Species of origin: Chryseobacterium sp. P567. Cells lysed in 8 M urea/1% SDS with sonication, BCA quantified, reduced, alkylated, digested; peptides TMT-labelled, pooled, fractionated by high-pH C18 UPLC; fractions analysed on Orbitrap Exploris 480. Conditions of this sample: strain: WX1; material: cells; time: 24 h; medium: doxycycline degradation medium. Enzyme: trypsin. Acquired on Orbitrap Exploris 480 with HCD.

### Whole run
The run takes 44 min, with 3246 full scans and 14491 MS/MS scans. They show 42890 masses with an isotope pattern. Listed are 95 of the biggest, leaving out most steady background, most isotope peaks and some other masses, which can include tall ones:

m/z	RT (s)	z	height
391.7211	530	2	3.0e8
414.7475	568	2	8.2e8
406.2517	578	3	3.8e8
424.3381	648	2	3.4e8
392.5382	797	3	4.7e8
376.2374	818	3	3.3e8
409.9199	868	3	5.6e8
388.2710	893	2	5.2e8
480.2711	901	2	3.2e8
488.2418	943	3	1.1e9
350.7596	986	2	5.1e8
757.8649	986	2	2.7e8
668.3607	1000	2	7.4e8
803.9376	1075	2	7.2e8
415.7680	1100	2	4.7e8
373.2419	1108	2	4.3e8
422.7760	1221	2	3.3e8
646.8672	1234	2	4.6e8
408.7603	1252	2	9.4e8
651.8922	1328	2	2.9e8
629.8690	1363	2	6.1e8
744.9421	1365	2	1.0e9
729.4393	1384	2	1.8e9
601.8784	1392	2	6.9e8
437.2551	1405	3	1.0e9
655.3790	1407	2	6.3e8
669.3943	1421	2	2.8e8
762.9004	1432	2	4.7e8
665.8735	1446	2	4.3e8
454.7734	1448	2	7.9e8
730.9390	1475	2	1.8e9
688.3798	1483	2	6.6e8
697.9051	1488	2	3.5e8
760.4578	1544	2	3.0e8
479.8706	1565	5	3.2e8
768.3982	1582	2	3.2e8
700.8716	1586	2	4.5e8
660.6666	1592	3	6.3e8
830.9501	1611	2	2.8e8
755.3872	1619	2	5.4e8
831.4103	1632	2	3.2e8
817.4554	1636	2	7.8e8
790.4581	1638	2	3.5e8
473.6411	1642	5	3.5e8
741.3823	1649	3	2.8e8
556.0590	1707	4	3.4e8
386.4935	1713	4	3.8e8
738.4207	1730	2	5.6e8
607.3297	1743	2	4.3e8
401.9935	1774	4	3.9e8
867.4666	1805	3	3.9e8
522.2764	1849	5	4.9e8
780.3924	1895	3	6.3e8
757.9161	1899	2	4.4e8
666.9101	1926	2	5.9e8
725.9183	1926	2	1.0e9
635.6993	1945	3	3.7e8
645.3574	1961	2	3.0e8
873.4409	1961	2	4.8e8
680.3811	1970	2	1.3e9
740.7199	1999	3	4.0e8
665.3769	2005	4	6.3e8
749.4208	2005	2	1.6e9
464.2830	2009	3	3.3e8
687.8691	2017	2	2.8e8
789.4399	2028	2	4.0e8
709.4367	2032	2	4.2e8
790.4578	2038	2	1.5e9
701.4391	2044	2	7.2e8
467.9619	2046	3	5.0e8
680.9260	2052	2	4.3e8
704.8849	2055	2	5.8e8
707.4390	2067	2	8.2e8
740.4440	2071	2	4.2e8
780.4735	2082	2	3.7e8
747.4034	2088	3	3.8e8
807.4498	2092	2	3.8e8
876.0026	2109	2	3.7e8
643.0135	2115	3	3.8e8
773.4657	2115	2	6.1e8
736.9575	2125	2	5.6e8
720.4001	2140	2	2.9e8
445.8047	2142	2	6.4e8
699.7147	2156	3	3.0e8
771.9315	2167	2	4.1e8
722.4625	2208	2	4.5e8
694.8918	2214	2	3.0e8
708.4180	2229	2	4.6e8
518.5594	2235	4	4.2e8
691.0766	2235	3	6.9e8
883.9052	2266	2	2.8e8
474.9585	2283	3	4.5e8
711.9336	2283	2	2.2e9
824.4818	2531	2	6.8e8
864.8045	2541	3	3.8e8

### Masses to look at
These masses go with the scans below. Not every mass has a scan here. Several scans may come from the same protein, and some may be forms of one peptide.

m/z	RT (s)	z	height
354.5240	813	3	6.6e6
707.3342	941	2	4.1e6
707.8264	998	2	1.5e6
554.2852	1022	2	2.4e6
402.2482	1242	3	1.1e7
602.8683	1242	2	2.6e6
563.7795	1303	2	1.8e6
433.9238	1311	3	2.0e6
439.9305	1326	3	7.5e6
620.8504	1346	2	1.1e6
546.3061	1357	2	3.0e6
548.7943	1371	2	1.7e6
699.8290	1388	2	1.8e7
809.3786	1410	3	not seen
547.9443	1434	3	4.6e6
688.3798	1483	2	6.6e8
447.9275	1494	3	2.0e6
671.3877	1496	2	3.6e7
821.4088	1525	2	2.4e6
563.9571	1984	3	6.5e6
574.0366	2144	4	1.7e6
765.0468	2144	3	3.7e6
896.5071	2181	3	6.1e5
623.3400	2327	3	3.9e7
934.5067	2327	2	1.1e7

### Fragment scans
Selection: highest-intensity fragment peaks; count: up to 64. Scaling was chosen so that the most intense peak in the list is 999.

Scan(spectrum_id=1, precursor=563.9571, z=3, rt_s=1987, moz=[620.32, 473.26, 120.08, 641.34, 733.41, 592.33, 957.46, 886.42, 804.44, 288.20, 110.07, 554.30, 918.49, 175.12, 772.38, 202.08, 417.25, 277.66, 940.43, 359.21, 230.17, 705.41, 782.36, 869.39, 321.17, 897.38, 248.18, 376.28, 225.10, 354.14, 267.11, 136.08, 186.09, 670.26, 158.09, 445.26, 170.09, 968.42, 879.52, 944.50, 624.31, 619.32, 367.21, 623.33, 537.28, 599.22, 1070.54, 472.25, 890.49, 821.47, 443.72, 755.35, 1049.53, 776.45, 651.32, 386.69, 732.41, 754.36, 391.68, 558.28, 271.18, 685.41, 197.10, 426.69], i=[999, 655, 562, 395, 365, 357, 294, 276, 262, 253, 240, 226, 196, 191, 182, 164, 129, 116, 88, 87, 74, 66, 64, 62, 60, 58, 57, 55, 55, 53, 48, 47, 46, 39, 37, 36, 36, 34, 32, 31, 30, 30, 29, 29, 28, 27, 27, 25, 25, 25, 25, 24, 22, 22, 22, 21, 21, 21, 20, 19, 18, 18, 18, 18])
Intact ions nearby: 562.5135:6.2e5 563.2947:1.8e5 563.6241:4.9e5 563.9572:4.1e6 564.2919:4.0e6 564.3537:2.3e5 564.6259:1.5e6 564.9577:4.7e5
Proposed peptides:
1) (tmt)-ENFLANMSHEIR, probability 0.99
Source protein: histidine kinase (EU348_21000, A0A411DT11, Chryseobacterium indologenes)
Explained peaks: b3 620.32, b2 473.26, immonium F 120.08, y5 641.34, b4 733.41, a3 592.33, y8 957.46, y7 886.42, b5 804.44, y2 288.20, immonium H 110.07, y4 554.30, b6 918.49, y1 175.12, y6 772.38, y3 417.25, y4 2+ 277.66, y8-NH3 940.43, b1 359.21, tag ion 230.17, a4 705.41, y7-NH3 869.39, y5 2+ 321.17, internal-SH 225.10, internal-SHE 354.14, internal-HE 267.11, internal-AN 186.09, y1-NH3 158.09, a2 445.26, y5-NH3 624.31, y5-H2O 623.33, y4-NH3 537.28, y9 1070.54, a6 890.49, y7 2+ 443.72, y6-NH3 755.35, b7 1049.53, a5 776.45, y6 2+ 386.69, y6-H2O 754.36, precursor-NH3 3+ 558.28, y2-NH3 271.18, internal-SH-CO 197.10

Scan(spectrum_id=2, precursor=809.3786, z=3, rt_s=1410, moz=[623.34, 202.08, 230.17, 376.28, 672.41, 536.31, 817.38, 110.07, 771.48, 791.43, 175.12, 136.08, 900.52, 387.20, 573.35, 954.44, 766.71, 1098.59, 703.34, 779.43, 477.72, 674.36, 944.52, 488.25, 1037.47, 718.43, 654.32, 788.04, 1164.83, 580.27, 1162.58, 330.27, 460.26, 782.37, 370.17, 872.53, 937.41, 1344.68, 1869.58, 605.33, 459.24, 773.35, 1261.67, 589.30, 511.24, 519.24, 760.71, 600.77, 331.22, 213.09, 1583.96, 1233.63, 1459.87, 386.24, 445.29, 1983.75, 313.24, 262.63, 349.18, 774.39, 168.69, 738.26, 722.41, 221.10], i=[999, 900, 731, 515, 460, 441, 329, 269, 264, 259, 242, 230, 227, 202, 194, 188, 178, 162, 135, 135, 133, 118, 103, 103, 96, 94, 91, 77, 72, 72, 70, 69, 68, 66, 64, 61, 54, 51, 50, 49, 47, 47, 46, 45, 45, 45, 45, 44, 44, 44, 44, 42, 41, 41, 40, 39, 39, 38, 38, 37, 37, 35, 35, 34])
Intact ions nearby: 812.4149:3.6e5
Proposed peptides:
1) (tmt)-TEIVVEM(ox)DYM(ox)HNNTTPDR, probability 0.99
Source protein: TonB-dependent siderophore receptor (EU348_12360, A0A411DNI3, Chryseobacterium indologenes)
Explained peaks: tag ion 230.17, b4 672.41, y7 817.38, immonium H 110.07, b5 771.48, y1 175.12, immonium Y 136.08, b6 900.52, y3 387.20, b3 573.35, y8 954.44, b8-CH4SO 1098.59, y6 703.34, y8 2+ 477.72, y4 488.25, y9-CH4SO 1037.47, precursor-CH4SO 3+ 788.04, b8 1162.58, b2 460.26, y3-NH3 370.17, a6 872.53, y8-NH3 937.41, y5 589.30, b1 331.22

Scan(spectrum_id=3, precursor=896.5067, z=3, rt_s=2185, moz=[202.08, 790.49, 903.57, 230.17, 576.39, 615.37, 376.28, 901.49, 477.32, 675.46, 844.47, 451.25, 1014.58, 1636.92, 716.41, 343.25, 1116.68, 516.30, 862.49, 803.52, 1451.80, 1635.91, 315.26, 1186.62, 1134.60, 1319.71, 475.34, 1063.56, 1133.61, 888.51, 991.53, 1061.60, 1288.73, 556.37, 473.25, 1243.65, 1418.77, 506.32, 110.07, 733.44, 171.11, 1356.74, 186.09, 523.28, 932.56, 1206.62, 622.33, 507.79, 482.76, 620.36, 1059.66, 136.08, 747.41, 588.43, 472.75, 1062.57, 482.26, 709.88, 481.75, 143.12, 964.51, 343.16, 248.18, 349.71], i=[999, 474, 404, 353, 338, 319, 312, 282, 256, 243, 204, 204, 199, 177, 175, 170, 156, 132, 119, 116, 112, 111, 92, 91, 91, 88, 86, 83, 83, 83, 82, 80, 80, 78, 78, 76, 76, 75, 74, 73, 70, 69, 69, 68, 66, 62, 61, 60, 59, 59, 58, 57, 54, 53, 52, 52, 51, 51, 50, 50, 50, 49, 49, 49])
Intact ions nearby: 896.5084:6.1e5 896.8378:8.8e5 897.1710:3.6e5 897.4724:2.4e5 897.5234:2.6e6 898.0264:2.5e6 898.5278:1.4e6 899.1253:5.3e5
Proposed peptides:
1) (tmt)-GSAAVTQGIGDGLGSAGGVIN(deam)VVTK(tmt), probability 0.99
Source protein: TonB-dependent siderophore receptor (EU348_12360, A0A411DNI3, Chryseobacterium indologenes)
Explained peaks: y5 790.49, y6 903.57, tag ion 230.17, y3 576.39, b5 615.37, y1 376.28, b8 901.49, y2 477.32, y4 675.46, b7 844.47, b9 1014.58, b6 716.41, y9 1116.68, b4 516.30, b11 1186.62, b12 1243.65, internal-AV 171.11, b13 1356.74, internal-QG 186.09, y8 1059.66, internal-AV-CO 143.12, internal-GIGD 343.16

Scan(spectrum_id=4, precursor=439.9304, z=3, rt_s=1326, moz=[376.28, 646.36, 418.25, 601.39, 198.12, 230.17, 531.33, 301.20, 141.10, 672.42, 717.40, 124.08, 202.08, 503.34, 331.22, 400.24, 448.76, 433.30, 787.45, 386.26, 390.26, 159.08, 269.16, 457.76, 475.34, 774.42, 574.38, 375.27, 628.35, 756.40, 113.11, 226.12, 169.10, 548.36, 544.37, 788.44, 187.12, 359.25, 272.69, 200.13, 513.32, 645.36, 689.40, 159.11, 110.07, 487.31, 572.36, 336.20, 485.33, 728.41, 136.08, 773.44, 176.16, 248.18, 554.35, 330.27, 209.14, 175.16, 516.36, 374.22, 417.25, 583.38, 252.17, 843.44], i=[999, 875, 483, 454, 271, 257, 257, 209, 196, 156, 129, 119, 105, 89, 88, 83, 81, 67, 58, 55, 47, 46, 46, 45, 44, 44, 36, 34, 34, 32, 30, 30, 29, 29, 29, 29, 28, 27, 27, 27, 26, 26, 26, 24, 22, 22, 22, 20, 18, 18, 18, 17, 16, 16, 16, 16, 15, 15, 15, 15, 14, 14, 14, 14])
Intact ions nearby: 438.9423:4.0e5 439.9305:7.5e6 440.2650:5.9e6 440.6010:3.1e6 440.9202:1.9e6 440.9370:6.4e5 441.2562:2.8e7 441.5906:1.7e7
Proposed peptides:
1) (tmt)-TSLDAGS(-h2o)VK(tmt), probability 0.90
Source protein: Alanine--tRNA ligase (alaS, A0AAD0Z382, Chryseobacterium indologenes)
Explained peaks: y1 376.28, b4 646.36, b2 418.25, y4 601.39, tag ion 230.17, b3 531.33, y4 2+ 301.20, internal-S(-h2o)V-CO 141.10, y5 672.42, b5 717.40, a3 503.34, b1 331.22, b2-H2O 400.24, y6 787.45, a2 390.26, y2 475.34, b6 774.42, b4-H2O 628.35, b6-H2O 756.40, internal-GS(-h2o)V 226.12, internal-S(-h2o)V 169.10, y3 544.37, y1-NH3 359.25, y3 2+ 272.69, b3-H2O 513.32, a5 689.40, y4-H2O 583.38, b7 843.44

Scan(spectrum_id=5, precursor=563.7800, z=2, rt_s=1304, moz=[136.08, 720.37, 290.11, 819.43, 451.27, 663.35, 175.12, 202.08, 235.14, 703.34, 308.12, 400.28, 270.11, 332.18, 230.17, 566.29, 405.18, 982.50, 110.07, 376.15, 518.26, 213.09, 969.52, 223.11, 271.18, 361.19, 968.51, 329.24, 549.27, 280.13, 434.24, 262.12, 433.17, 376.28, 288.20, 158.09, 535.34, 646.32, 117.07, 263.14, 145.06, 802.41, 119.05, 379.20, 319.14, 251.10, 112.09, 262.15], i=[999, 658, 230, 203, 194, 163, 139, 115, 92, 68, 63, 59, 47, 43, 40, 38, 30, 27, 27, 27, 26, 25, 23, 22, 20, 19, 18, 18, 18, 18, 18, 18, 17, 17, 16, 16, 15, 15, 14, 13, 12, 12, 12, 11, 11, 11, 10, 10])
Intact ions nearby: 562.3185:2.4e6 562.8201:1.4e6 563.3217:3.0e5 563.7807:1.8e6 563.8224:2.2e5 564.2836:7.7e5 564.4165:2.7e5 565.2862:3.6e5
Proposed peptides:
1) GSYVGPDYLR, probability 0.99
Source protein: Alanine--tRNA ligase (alaS, A0AAD0Z382, Chryseobacterium indologenes)
Explained peaks: immonium Y 136.08, y6 720.37, b3-H2O 290.11, y7 819.43, y3 451.27, y5 663.35, y1 175.12, internal-YV-CO 235.14, y6-NH3 703.34, b3 308.12, internal-GPD 270.11, y5 2+ 332.18, y4 566.29, y8 982.50, internal-PDY 376.15, internal-PD 213.09, internal-SY-CO 223.11, y2-NH3 271.18, y4-NH3 549.27, a3 280.13, y3-NH3 434.24, internal-GPDY 433.17, y2 288.20, y1-NH3 158.09, y5-NH3 646.32, a2 117.07, internal-YV 263.14, b2 145.06, y7-NH3 802.41, internal-SY 251.10, immonium R-NH3 112.09

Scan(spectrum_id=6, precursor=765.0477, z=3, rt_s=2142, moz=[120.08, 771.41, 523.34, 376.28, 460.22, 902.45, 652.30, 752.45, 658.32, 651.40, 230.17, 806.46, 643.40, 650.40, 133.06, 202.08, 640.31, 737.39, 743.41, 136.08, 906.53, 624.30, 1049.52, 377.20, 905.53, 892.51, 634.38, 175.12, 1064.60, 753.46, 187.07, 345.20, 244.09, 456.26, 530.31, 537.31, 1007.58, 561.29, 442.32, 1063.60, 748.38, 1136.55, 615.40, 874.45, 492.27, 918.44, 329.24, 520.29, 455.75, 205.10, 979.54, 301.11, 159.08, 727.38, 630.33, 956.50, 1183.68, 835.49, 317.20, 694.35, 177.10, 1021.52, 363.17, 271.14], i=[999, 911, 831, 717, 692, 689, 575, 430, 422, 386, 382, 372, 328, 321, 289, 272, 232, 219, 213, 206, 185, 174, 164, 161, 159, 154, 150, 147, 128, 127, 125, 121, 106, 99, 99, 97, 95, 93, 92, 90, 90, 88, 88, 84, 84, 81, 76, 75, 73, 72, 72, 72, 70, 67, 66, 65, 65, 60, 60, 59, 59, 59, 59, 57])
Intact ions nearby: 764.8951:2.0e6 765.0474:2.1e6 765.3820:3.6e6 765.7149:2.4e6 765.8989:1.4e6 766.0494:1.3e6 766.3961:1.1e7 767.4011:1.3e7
Proposed peptides:
1) (tmt)-DDPTLMFSNSGM(ox)TQFK(tmt), probability 0.99
Source protein: Alanine--tRNA ligase (alaS, A0AAD0Z382, Chryseobacterium indologenes)
Explained peaks: immonium F 120.08, b5 771.41, y2 523.34, y1 376.28, b2 460.22, b6 902.45, y4 752.45, b4 658.32, y3 651.40, tag ion 230.17, b4-H2O 640.31, a5 743.41, b7 1049.52, y6-CH4SO 892.51, y3-NH3 634.38, b1 345.20, b8 1136.55, a6 874.45, y7-CH4SO 979.54, a4 630.33, y6 956.50, y5-CH4SO 835.49, a1 317.20, a7 1021.52

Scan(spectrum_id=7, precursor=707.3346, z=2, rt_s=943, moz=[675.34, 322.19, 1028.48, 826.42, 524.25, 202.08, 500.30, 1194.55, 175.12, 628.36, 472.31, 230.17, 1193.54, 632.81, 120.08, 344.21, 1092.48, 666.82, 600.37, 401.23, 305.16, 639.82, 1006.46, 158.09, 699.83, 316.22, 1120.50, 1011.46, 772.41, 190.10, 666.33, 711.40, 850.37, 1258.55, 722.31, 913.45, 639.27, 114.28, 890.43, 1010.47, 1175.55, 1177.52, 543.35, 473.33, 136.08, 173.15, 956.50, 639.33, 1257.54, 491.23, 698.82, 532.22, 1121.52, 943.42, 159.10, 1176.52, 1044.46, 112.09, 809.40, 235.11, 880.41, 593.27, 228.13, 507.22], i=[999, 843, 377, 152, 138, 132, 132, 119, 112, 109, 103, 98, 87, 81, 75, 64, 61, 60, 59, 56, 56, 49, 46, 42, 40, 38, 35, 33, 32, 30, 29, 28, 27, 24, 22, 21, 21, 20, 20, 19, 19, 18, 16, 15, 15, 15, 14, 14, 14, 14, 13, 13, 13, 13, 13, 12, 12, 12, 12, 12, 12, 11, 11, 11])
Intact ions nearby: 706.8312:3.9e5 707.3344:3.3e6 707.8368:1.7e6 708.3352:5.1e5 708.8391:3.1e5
Proposed peptides:
1) (tmt)-NGVQM(ox)DSDFR, probability 0.99
Source protein: TonB-dependent siderophore receptor (EU348_12360, A0A411DNI3, Chryseobacterium indologenes)
Explained peaks: precursor-CH4SO 2+ 675.34, y2 322.19, b8-CH4SO 1028.48, b6-CH4SO 826.42, y4 524.25, b3 500.30, y1 175.12, b4 628.36, a3 472.31, tag ion 230.17, immonium F 120.08, b1 344.21, b8 1092.48, a4 600.37, b2 401.23, y2-NH3 305.16, y9-CH4SO 1006.46, y1-NH3 158.09, a1 316.22, b5-CH4SO 711.40, y7-CH4SO 850.37, y6-CH4SO 722.31, b7-CH4SO 913.45, y5 639.27, b6 890.43, b9-CH4SO 1175.55, precursor-NH3 2+ 698.82, immonium R-NH3 112.09, y8 2+ 507.22

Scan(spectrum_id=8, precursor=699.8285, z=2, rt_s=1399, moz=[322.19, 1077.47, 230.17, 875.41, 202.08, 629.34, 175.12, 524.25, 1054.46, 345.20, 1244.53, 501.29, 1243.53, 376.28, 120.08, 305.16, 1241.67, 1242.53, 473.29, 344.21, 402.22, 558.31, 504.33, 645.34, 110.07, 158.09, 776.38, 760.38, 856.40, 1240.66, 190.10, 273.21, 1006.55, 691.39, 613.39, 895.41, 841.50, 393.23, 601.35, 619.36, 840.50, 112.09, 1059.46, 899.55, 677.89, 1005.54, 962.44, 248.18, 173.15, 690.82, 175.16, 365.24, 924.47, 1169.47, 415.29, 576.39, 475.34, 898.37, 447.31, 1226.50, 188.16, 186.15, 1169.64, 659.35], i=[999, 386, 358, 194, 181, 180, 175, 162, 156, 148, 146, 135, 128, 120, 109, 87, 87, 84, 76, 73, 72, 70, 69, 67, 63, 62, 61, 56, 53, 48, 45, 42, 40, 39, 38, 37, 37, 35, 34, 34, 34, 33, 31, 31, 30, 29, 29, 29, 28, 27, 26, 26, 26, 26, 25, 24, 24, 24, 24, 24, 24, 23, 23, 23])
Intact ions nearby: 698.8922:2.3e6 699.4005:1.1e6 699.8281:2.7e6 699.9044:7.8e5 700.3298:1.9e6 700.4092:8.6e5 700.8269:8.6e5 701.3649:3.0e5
Against scan 7, the neutral mass is about 15.01 Da lighter. The peaks in common include scan 7's y1, y2 and y4. Shifted by that mass: scan 7's b6 to 875.41, b8 to 1077.47.
Proposed peptides:
1) (tmt)-N(deam)GVQMDSDFR, probability 0.99
Source protein: TonB-dependent siderophore receptor (EU348_12360, A0A411DNI3, Chryseobacterium indologenes)
Explained peaks: y2 322.19, b8 1077.47, tag ion 230.17, b6 875.41, b4 629.34, y1 175.12, y4 524.25, y9 1054.46, b1 345.20, b3 501.29, immonium F 120.08, y2-NH3 305.16, a3 473.29, b2 402.22, y1-NH3 158.09, b5 760.38, a4 601.35, immonium R-NH3 112.09, b8-H2O 1059.46, b7 962.44, precursor-H2O 2+ 690.82, y7 898.37

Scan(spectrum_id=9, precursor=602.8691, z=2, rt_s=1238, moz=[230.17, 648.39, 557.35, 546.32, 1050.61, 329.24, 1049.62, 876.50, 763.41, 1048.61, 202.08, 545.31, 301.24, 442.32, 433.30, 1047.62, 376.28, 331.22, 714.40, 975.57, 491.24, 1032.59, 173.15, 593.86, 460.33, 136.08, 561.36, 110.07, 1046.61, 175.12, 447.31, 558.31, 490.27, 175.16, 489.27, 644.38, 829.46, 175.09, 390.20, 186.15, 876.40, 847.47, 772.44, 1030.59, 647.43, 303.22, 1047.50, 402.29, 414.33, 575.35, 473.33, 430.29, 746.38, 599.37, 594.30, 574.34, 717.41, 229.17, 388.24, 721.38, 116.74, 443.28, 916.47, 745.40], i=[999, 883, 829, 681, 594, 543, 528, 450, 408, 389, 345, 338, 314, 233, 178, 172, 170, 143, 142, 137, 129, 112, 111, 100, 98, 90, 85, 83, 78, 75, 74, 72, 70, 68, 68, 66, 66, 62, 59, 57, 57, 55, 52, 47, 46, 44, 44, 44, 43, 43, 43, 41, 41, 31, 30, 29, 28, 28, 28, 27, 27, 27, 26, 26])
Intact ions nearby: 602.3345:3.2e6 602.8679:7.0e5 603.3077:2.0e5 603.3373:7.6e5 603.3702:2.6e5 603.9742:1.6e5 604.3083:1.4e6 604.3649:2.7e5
Proposed peptides:
1) (tmt)-VLDSQGK(tmt), probability 0.99
Source protein: TonB-dependent siderophore receptor (EU348_12360, A0A411DNI3, Chryseobacterium indologenes)
Explained peaks: tag ion 230.17, y4 648.39, b3 557.35, b1 329.24, y6 876.50, y5 763.41, a1 301.24, b2 442.32, y2 433.30, y1 376.28, precursor-H2O 2+ 593.86, y3 561.36, b4 644.38, b6 829.46, b5 772.44, a2 414.33, y5-NH3 746.38, y5-H2O 745.40

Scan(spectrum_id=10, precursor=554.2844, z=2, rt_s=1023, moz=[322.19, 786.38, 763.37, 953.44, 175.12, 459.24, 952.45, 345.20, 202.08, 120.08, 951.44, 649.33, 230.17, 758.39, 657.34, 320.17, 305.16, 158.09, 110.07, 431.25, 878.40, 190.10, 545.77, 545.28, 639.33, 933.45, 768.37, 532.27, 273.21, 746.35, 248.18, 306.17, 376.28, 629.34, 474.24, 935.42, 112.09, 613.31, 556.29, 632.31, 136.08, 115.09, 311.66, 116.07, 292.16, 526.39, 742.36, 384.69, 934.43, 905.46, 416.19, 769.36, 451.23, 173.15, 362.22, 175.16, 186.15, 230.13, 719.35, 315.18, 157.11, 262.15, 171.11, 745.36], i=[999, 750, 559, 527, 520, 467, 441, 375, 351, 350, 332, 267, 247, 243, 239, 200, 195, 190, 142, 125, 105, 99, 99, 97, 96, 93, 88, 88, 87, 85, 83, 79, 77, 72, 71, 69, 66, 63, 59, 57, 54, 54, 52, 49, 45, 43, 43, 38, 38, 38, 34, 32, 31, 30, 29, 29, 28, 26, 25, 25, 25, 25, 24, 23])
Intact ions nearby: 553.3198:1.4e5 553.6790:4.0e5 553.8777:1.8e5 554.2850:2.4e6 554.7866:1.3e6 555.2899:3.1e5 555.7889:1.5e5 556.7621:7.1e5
Proposed peptides:
1) (tmt)-DNPTEFR, probability 0.99
Source protein: TonB-dependent siderophore receptor (EU348_12360, A0A411DNI3, Chryseobacterium indologenes)
Explained peaks: y2 322.19, b5 786.38, y6 763.37, y1 175.12, b2 459.24, b1 345.20, immonium F 120.08, y5 649.33, tag ion 230.17, a5 758.39, b4 657.34, y2-NH3 305.16, y1-NH3 158.09, a2 431.25, precursor-NH3 2+ 545.77, precursor-H2O 2+ 545.28, b4-H2O 639.33, b6 933.45, b5-H2O 768.37, y6-NH3 746.35, a4 629.34, immonium R-NH3 112.09, b3 556.29, y5-NH3 632.31, a6 905.46, y3 451.23, y1-H2O 157.11, y6-H2O 745.36

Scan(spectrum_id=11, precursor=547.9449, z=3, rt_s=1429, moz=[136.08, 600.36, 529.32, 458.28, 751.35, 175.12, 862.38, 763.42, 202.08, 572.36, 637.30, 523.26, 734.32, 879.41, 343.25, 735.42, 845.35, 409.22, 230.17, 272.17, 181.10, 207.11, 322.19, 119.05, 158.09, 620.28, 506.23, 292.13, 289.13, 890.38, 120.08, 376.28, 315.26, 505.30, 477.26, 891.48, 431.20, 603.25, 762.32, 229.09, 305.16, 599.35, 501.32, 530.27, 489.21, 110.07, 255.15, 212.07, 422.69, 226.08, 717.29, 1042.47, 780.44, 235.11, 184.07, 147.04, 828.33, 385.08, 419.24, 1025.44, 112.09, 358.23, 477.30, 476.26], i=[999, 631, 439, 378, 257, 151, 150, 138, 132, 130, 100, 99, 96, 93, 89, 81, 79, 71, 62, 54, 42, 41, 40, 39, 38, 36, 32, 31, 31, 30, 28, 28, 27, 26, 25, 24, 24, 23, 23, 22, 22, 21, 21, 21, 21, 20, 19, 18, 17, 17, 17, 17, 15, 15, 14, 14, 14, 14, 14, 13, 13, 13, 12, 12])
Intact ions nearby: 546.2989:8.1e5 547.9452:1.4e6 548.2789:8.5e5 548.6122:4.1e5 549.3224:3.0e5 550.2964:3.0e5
Proposed peptides:
1) (tmt)-LN(deam)AAYQNNNSFR, probability 0.99
Source protein: TonB-dependent siderophore receptor (EU348_12360, A0A411DNI3, Chryseobacterium indologenes)
Explained peaks: immonium Y 136.08, b4 600.36, b3 529.32, b2 458.28, y6 751.35, y1 175.12, y7-NH3 862.38, b5 763.42, a4 572.36, y5 637.30, y4 523.26, y6-NH3 734.32, y7 879.41, b1 343.25, a5 735.42, y3 409.22, tag ion 230.17, internal-AY-CO 207.11, y2 322.19, y1-NH3 158.09, y5-NH3 620.28, y4-NH3 506.23, internal-YQ 292.13, immonium F 120.08, a1 315.26, b6 891.48, y7-H2O 2+ 431.20, internal-NN 229.09, y2-NH3 305.16, a3 501.32, y8 1042.47, internal-AY 235.11, y8-NH3 1025.44, immonium R-NH3 112.09

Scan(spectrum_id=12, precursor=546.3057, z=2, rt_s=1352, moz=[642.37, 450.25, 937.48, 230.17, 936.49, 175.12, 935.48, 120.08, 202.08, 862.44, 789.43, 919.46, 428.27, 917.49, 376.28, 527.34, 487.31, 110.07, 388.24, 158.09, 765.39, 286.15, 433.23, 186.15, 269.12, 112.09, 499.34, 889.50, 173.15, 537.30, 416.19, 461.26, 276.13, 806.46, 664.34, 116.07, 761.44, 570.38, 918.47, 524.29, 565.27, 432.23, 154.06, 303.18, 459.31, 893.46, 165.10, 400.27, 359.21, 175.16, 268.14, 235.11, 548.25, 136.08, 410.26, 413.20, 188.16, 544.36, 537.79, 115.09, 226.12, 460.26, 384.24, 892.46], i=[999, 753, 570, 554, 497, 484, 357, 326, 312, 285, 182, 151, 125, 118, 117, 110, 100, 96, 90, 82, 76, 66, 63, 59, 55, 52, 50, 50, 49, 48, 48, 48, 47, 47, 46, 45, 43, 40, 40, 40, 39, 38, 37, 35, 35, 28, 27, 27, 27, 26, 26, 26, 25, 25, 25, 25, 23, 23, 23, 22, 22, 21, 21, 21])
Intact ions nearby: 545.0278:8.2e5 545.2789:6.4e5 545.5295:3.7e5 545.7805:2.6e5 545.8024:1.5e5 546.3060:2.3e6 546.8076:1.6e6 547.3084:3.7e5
Proposed peptides:
1) (tmt)-PTVDFQR, probability 0.99
Source protein: TonB-dependent siderophore receptor (EU348_12360, A0A411DNI3, Chryseobacterium indologenes)
Explained peaks: b4 642.37, y3 450.25, tag ion 230.17, y1 175.12, immonium F 120.08, b5 789.43, b2 428.27, b6 917.49, b3 527.34, y1-NH3 158.09, y6 765.39, y2-NH3 286.15, immonium R-NH3 112.09, a3 499.34, a6 889.50, precursor-H2O 2+ 537.30, internal-FQ 276.13, y5 664.34, a5 761.44, y4 565.27, y2 303.18, a2 400.27, y4-NH3 548.25, b2-H2O 410.26, precursor-NH3 2+ 537.79

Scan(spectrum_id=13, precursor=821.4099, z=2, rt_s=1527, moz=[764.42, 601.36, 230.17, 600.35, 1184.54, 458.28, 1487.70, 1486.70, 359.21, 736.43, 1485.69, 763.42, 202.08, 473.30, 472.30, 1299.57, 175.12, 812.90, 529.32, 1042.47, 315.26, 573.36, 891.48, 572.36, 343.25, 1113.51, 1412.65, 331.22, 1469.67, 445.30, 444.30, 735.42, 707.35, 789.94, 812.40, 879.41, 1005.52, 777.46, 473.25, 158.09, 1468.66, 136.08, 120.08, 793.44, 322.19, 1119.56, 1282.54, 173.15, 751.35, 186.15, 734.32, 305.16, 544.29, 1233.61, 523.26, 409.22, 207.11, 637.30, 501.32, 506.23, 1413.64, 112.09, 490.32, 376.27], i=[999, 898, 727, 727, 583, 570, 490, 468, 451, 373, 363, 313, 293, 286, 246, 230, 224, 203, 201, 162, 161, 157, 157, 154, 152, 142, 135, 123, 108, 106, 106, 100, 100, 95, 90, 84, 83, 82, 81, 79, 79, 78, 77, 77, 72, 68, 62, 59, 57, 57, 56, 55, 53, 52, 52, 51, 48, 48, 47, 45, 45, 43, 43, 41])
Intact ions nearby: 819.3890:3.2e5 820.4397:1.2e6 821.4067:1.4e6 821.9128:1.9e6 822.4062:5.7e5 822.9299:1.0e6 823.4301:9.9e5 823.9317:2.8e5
The same neutral mass as scan 11, at another charge, but 2 min later. The peaks in common include that scan's y1, y2, y3, y4, y5, y6, y7 and y8.
Proposed peptides:
1) (tmt)-LN(deam)AAYQNNNSFR, probability 0.99
Source protein: TonB-dependent siderophore receptor (EU348_12360, A0A411DNI3, Chryseobacterium indologenes)
Explained peaks: tag ion 230.17, b4 600.35, y10 1184.54, b2 458.28, b5 763.42, y11 1299.57, y1 175.12, precursor-NH3 2+ 812.90, b3 529.32, y8 1042.47, a1 315.26, b6 891.48, a4 572.36, b1 343.25, y9 1113.51, a5 735.42, precursor-H2O 2+ 812.40, y7 879.41, b7 1005.52, y1-NH3 158.09, immonium Y 136.08, immonium F 120.08, y2 322.19, b8 1119.56, y11-NH3 1282.54, y6 751.35, y6-NH3 734.32, y2-NH3 305.16, b9 1233.61, y4 523.26, y3 409.22, y5 637.30, a3 501.32, y4-NH3 506.23, immonium R-NH3 112.09

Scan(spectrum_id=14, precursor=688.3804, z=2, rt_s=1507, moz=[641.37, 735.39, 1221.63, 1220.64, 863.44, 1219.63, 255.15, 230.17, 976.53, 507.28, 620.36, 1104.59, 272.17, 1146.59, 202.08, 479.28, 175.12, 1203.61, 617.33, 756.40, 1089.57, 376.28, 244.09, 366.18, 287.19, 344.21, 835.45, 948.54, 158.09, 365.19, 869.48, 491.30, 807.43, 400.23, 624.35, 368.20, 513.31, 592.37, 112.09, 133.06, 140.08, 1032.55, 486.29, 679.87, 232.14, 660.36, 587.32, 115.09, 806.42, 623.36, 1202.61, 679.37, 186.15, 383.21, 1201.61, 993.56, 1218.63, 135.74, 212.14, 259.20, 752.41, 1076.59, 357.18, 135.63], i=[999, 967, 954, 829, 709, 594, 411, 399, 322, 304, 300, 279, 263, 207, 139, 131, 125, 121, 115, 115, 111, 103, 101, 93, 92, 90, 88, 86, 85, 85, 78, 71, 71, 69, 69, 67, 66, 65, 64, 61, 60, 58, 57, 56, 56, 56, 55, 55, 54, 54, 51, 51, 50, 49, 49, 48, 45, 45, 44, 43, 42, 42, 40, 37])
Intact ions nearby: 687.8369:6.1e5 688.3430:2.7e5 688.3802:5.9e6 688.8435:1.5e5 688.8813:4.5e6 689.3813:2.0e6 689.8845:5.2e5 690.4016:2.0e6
Proposed peptides:
1) (tmt)-GGYIDQIQPR, probability 0.99
Source protein: TonB-dependent siderophore receptor (EU348_12360, A0A411DNI3, Chryseobacterium indologenes)
Explained peaks: y5 641.37, b5 735.39, b6 863.44, y2-NH3 255.15, tag ion 230.17, b7 976.53, b3 507.28, b4 620.36, b8 1104.59, y2 272.17, a3 479.28, y1 175.12, y6 756.40, y9 1089.57, internal-DQ 244.09, b1 287.19, b2 344.21, a6 835.45, a7 948.54, y1-NH3 158.09, y7 869.48, y3 400.23, y5-NH3 624.35, y4 513.31, a4 592.37, immonium R-NH3 112.09, y8 1032.55, precursor-NH3 2+ 679.87, precursor-H2O 2+ 679.37, y3-NH3 383.21, a1 259.20, a8 1076.59, internal-IDQ 357.18

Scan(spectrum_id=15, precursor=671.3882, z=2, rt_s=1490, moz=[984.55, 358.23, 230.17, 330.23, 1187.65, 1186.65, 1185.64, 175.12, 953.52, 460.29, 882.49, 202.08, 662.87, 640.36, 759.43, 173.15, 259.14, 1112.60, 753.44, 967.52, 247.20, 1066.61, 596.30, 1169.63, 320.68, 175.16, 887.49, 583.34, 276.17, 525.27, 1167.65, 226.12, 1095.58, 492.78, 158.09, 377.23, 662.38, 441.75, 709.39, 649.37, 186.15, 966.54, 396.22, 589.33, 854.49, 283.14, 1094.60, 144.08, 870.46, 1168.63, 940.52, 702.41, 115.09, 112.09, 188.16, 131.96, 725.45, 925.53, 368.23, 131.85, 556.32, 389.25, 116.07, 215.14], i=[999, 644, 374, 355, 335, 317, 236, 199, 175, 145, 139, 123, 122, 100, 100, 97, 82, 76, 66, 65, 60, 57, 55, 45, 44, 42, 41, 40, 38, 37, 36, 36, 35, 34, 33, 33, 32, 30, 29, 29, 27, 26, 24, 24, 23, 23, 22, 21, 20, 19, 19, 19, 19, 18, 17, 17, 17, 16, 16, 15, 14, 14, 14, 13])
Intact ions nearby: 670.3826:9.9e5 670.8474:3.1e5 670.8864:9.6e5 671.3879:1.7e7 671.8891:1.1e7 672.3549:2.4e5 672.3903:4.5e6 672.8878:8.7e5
Proposed peptides:
1) (tmt)-QPQGLEAITR, probability 0.99
Source protein: TonB-dependent siderophore receptor (EU348_12360, A0A411DNI3, Chryseobacterium indologenes)
Explained peaks: y9 984.55, b1 358.23, tag ion 230.17, a1 330.23, y1 175.12, b7 953.52, y4 460.29, b6 882.49, precursor-NH3 2+ 662.87, b4 640.36, y7 759.43, y2-NH3 259.14, b5 753.44, y9-NH3 967.52, b8 1066.61, internal-PQGLEA 596.30, y8 887.49, b3 583.34, y2 276.17, internal-PQGLE 525.27, b9 1167.65, internal-PQ 226.12, y9 2+ 492.78, y1-NH3 158.09, precursor-H2O 2+ 662.38, y9-H2O 966.54, internal-PQGL 396.22, y5 589.33, a6 854.49, internal-PQG 283.14, y8-NH3 870.46, y6 702.41, immonium R-NH3 112.09, a5 725.45, a7 925.53, y3 389.25, internal-IT 215.14

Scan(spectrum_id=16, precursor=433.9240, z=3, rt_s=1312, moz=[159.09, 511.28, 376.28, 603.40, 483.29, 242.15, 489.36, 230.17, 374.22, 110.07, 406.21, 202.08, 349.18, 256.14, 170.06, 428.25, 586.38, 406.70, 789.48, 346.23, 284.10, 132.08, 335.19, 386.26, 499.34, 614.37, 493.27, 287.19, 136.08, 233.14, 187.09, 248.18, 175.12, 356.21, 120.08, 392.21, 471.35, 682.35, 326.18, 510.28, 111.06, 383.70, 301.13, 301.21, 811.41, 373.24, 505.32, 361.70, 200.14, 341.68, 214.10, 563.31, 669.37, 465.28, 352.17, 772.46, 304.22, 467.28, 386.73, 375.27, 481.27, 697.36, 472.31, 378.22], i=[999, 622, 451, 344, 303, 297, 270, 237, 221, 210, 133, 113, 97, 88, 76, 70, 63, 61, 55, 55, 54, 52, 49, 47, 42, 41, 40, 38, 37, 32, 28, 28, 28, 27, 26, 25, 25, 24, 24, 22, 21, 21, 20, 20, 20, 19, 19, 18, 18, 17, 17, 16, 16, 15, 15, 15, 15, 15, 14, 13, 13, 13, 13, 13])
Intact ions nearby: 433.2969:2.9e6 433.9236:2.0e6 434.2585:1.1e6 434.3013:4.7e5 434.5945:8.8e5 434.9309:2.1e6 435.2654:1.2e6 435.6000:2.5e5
Proposed peptides:
1) (tmt)-GSHWNIK(tmt), probability 0.99
Source protein: DNA starvation/stationary phase protection protein (EG352_17110, A0A1Z3W7A2, Chryseobacterium indologenes)
Explained peaks: immonium W 159.09, b3 511.28, y1 376.28, y3 603.40, a3 483.29, y2 489.36, tag ion 230.17, b2 374.22, immonium H 110.07, b5 2+ 406.21, b4 2+ 349.18, b3 2+ 256.14, precursor-NH3 3+ 428.25, y3-NH3 586.38, y4 789.48, a2 346.23, b3-H2O 493.27, b1 287.19, b2-H2O 356.21, y2-H2O 471.35, internal-WN 301.13, b5 811.41, a4 669.37, y4-NH3 772.46, y4-NH3 2+ 386.73, b4 697.36

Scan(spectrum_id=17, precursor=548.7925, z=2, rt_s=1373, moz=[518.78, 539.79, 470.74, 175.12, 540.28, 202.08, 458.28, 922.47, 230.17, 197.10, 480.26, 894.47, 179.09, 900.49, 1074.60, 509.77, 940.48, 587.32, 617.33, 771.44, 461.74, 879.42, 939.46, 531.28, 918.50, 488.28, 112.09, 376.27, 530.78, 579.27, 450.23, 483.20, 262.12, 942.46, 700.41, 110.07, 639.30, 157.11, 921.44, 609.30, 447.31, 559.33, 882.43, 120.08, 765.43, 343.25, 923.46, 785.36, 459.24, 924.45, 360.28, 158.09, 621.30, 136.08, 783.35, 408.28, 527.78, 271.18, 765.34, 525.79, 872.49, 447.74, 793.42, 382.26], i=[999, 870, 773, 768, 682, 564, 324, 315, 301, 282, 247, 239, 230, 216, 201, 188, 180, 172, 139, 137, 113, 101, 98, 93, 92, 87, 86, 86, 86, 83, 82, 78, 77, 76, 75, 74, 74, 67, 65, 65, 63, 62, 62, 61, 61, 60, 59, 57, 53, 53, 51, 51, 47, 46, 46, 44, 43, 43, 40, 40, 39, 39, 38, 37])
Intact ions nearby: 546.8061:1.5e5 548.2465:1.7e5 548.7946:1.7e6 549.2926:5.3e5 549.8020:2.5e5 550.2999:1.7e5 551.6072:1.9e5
Proposed peptides:
1) (tmt)-IDEIAER, carrying a sodium ion in place of a proton (+21.982 Da) at an undetermined site, probability 0.90
Source protein: DNA starvation/stationary phase protection protein (EG352_17110, A0A1Z3W7A2, Chryseobacterium indologenes)
Explained peaks: precursor-H2O 2+ 539.79, y1 175.12, precursor-NH3 2+ 540.28, b2 458.28, b6 922.47, tag ion 230.17, a6 894.47, y4 488.28, immonium R-NH3 112.09, y5 639.30, y1-H2O 157.11, b3 609.30, a5 765.43, b1 343.25, y1-NH3 158.09, y5-H2O 621.30, b5 793.42

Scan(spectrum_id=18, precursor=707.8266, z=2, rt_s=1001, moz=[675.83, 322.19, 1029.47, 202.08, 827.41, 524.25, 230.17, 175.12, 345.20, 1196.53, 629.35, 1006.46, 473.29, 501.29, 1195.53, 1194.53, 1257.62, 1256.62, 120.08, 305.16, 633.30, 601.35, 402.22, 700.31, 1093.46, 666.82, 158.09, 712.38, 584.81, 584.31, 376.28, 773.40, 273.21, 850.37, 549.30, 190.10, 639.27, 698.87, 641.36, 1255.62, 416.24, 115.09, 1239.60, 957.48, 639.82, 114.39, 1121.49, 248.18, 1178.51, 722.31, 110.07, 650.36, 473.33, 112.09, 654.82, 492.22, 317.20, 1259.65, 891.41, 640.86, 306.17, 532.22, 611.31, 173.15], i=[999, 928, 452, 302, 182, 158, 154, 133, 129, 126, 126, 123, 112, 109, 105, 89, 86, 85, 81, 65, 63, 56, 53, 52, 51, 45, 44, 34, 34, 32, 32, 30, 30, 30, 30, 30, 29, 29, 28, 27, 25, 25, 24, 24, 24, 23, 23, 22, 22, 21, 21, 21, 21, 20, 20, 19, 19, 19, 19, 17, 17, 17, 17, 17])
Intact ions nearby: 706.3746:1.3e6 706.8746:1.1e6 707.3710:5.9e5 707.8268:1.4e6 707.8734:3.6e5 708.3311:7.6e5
Relative to scan 7, the neutral mass is about 0.98 Da heavier. Recurring here: scan 7's y1, y2, y4 and y5. Moved by the same mass: that scan's b1 to 345.20, b2 to 402.22, b3 to 501.29, b4 to 629.35, b6 to 891.41.
Proposed peptides:
1) (tmt)-N(deam)GVQM(ox)DSDFR, probability 0.99
Source protein: TonB-dependent siderophore receptor (EU348_12360, A0A411DNI3, Chryseobacterium indologenes)
Explained peaks: precursor-CH4SO 2+ 675.83, y2 322.19, b8-CH4SO 1029.47, b6-CH4SO 827.41, y4 524.25, tag ion 230.17, y1 175.12, b1 345.20, b4 629.35, y9-CH4SO 1006.46, a3 473.29, b3 501.29, immonium F 120.08, y2-NH3 305.16, a4 601.35, b2 402.22, b8 1093.46, y1-NH3 158.09, b5-CH4SO 712.38, y7-CH4SO 850.37, y5 639.27, y6-CH4SO 722.31, immonium R-NH3 112.09, a1 317.20, b6 891.41

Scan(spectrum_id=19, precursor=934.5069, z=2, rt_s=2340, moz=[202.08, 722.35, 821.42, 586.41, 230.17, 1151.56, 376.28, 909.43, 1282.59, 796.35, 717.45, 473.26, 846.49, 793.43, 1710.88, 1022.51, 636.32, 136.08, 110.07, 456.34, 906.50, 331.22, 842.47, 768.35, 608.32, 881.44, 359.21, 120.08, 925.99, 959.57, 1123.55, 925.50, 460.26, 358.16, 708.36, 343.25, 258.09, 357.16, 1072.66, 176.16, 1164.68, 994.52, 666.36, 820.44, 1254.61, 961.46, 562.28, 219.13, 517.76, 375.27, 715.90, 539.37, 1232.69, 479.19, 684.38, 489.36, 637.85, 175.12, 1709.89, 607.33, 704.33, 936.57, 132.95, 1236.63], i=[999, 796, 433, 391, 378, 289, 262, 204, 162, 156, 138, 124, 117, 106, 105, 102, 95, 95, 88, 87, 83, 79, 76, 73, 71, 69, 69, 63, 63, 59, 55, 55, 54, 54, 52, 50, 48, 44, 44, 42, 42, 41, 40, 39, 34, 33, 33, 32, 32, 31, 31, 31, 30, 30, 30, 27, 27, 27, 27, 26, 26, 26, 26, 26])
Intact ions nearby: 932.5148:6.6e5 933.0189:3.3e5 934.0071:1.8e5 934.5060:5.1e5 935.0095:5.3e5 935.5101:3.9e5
Proposed peptides:
1) (tmt)-ENYC(cam)LIEMPIK(tmt), probability 0.99
Source protein: PaaI family thioesterase (EG352_17985, A0A3G5YWF3, Chryseobacterium indologenes)
Explained peaks: y3 586.41, tag ion 230.17, b7 1151.56, y1 376.28, b5 909.43, b8 1282.59, b4 796.35, y4 717.45, b2 473.26, y5 846.49, b6 1022.51, b3 636.32, immonium Y 136.08, a1 331.22, a4 768.35, a3 608.32, a5 881.44, b1 359.21, precursor-NH3 2+ 925.99, y6 959.57, precursor-H2O 2+ 925.50, y7 1072.66, a6 994.52, a8 1254.61, y8 1232.69, y2 489.36

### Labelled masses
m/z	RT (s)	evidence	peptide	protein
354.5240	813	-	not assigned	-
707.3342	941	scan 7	(tmt)-NGVQM(ox)DSDFR	TonB-dependent siderophore receptor (A0A411DNI3)
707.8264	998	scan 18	(tmt)-N(deam)GVQM(ox)DSDFR	TonB-dependent siderophore receptor (A0A411DNI3)
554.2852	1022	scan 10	(tmt)-DNPTEFR	TonB-dependent siderophore receptor (A0A411DNI3)
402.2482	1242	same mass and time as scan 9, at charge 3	(tmt)-VLDSQGK(tmt)	TonB-dependent siderophore receptor (A0A411DNI3)
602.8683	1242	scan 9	(tmt)-VLDSQGK(tmt)	TonB-dependent siderophore receptor (A0A411DNI3)
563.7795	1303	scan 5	GSYVGPDYLR	alaS
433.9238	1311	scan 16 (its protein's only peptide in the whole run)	(tmt)-GSHWNIK(tmt)	DNA starvation/stationary phase protection protein (A0A1Z3W7A2) (rests on one peptide)
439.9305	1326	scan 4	(tmt)-TSLDAGS(-h2o)VK(tmt)	alaS
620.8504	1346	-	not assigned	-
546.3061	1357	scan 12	(tmt)-PTVDFQR	TonB-dependent siderophore receptor (A0A411DNI3)
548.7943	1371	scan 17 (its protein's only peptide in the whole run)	(tmt)-IDEIAER with a sodium ion in place of a proton (+21.982 Da) (unlocalised)	DNA starvation/stationary phase protection protein (A0A1Z3W7A2) (rests on one peptide)
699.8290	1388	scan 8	(tmt)-N(deam)GVQMDSDFR	TonB-dependent siderophore receptor (A0A411DNI3)
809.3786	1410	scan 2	(tmt)-TEIVVEM(ox)DYM(ox)HNNTTPDR	TonB-dependent siderophore receptor (A0A411DNI3)
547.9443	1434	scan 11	(tmt)-LN(deam)AAYQNNNSFR	TonB-dependent siderophore receptor (A0A411DNI3)
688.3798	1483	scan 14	(tmt)-GGYIDQIQPR	TonB-dependent siderophore receptor (A0A411DNI3)
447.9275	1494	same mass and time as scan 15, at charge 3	(tmt)-QPQGLEAITR	TonB-dependent siderophore receptor (A0A411DNI3)
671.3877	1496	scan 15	(tmt)-QPQGLEAITR	TonB-dependent siderophore receptor (A0A411DNI3)
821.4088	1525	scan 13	(tmt)-LN(deam)AAYQNNNSFR	TonB-dependent siderophore receptor (A0A411DNI3)
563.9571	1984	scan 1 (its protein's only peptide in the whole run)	(tmt)-ENFLANMSHEIR	histidine kinase (A0A411DT11) (rests on one peptide)
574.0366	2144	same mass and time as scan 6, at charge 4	(tmt)-DDPTLMFSNSGM(ox)TQFK(tmt)	alaS
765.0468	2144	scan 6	(tmt)-DDPTLMFSNSGM(ox)TQFK(tmt)	alaS
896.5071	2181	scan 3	(tmt)-GSAAVTQGIGDGLGSAGGVIN(deam)VVTK(tmt)	TonB-dependent siderophore receptor (A0A411DNI3)
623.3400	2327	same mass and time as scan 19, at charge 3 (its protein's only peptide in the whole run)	(tmt)-ENYC(cam)LIEMPIK(tmt)	PaaI family thioesterase (A0A3G5YWF3) (rests on one peptide)
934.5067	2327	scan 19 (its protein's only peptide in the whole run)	(tmt)-ENYC(cam)LIEMPIK(tmt)	PaaI family thioesterase (A0A3G5YWF3) (rests on one peptide)

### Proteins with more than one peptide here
- Scans 2, 3, 7, 8, 9, 10, 11, 12, 13, 14, 15 and 18: 9 peptides of TonB-dependent siderophore receptor (EU348_12360, A0A411DNI3, Chryseobacterium indologenes). These scans cover residues 44-53, 117-126, 145-169, 191-204, 209-220, 242-259, 333-339 and 704-713 of its 723 residues.
- Scans 4, 5 and 6: 3 peptides of Alanine--tRNA ligase (alaS, A0AAD0Z382, Chryseobacterium indologenes). These scans cover residues 31-46, 586-595 and 776-784 of its 867 residues.
- Scans 16 and 17: 2 peptides of DNA starvation/stationary phase protection protein (EG352_17110, A0A1Z3W7A2, Chryseobacterium indologenes). These scans cover residues 37-43 and 65-71 of its 158 residues.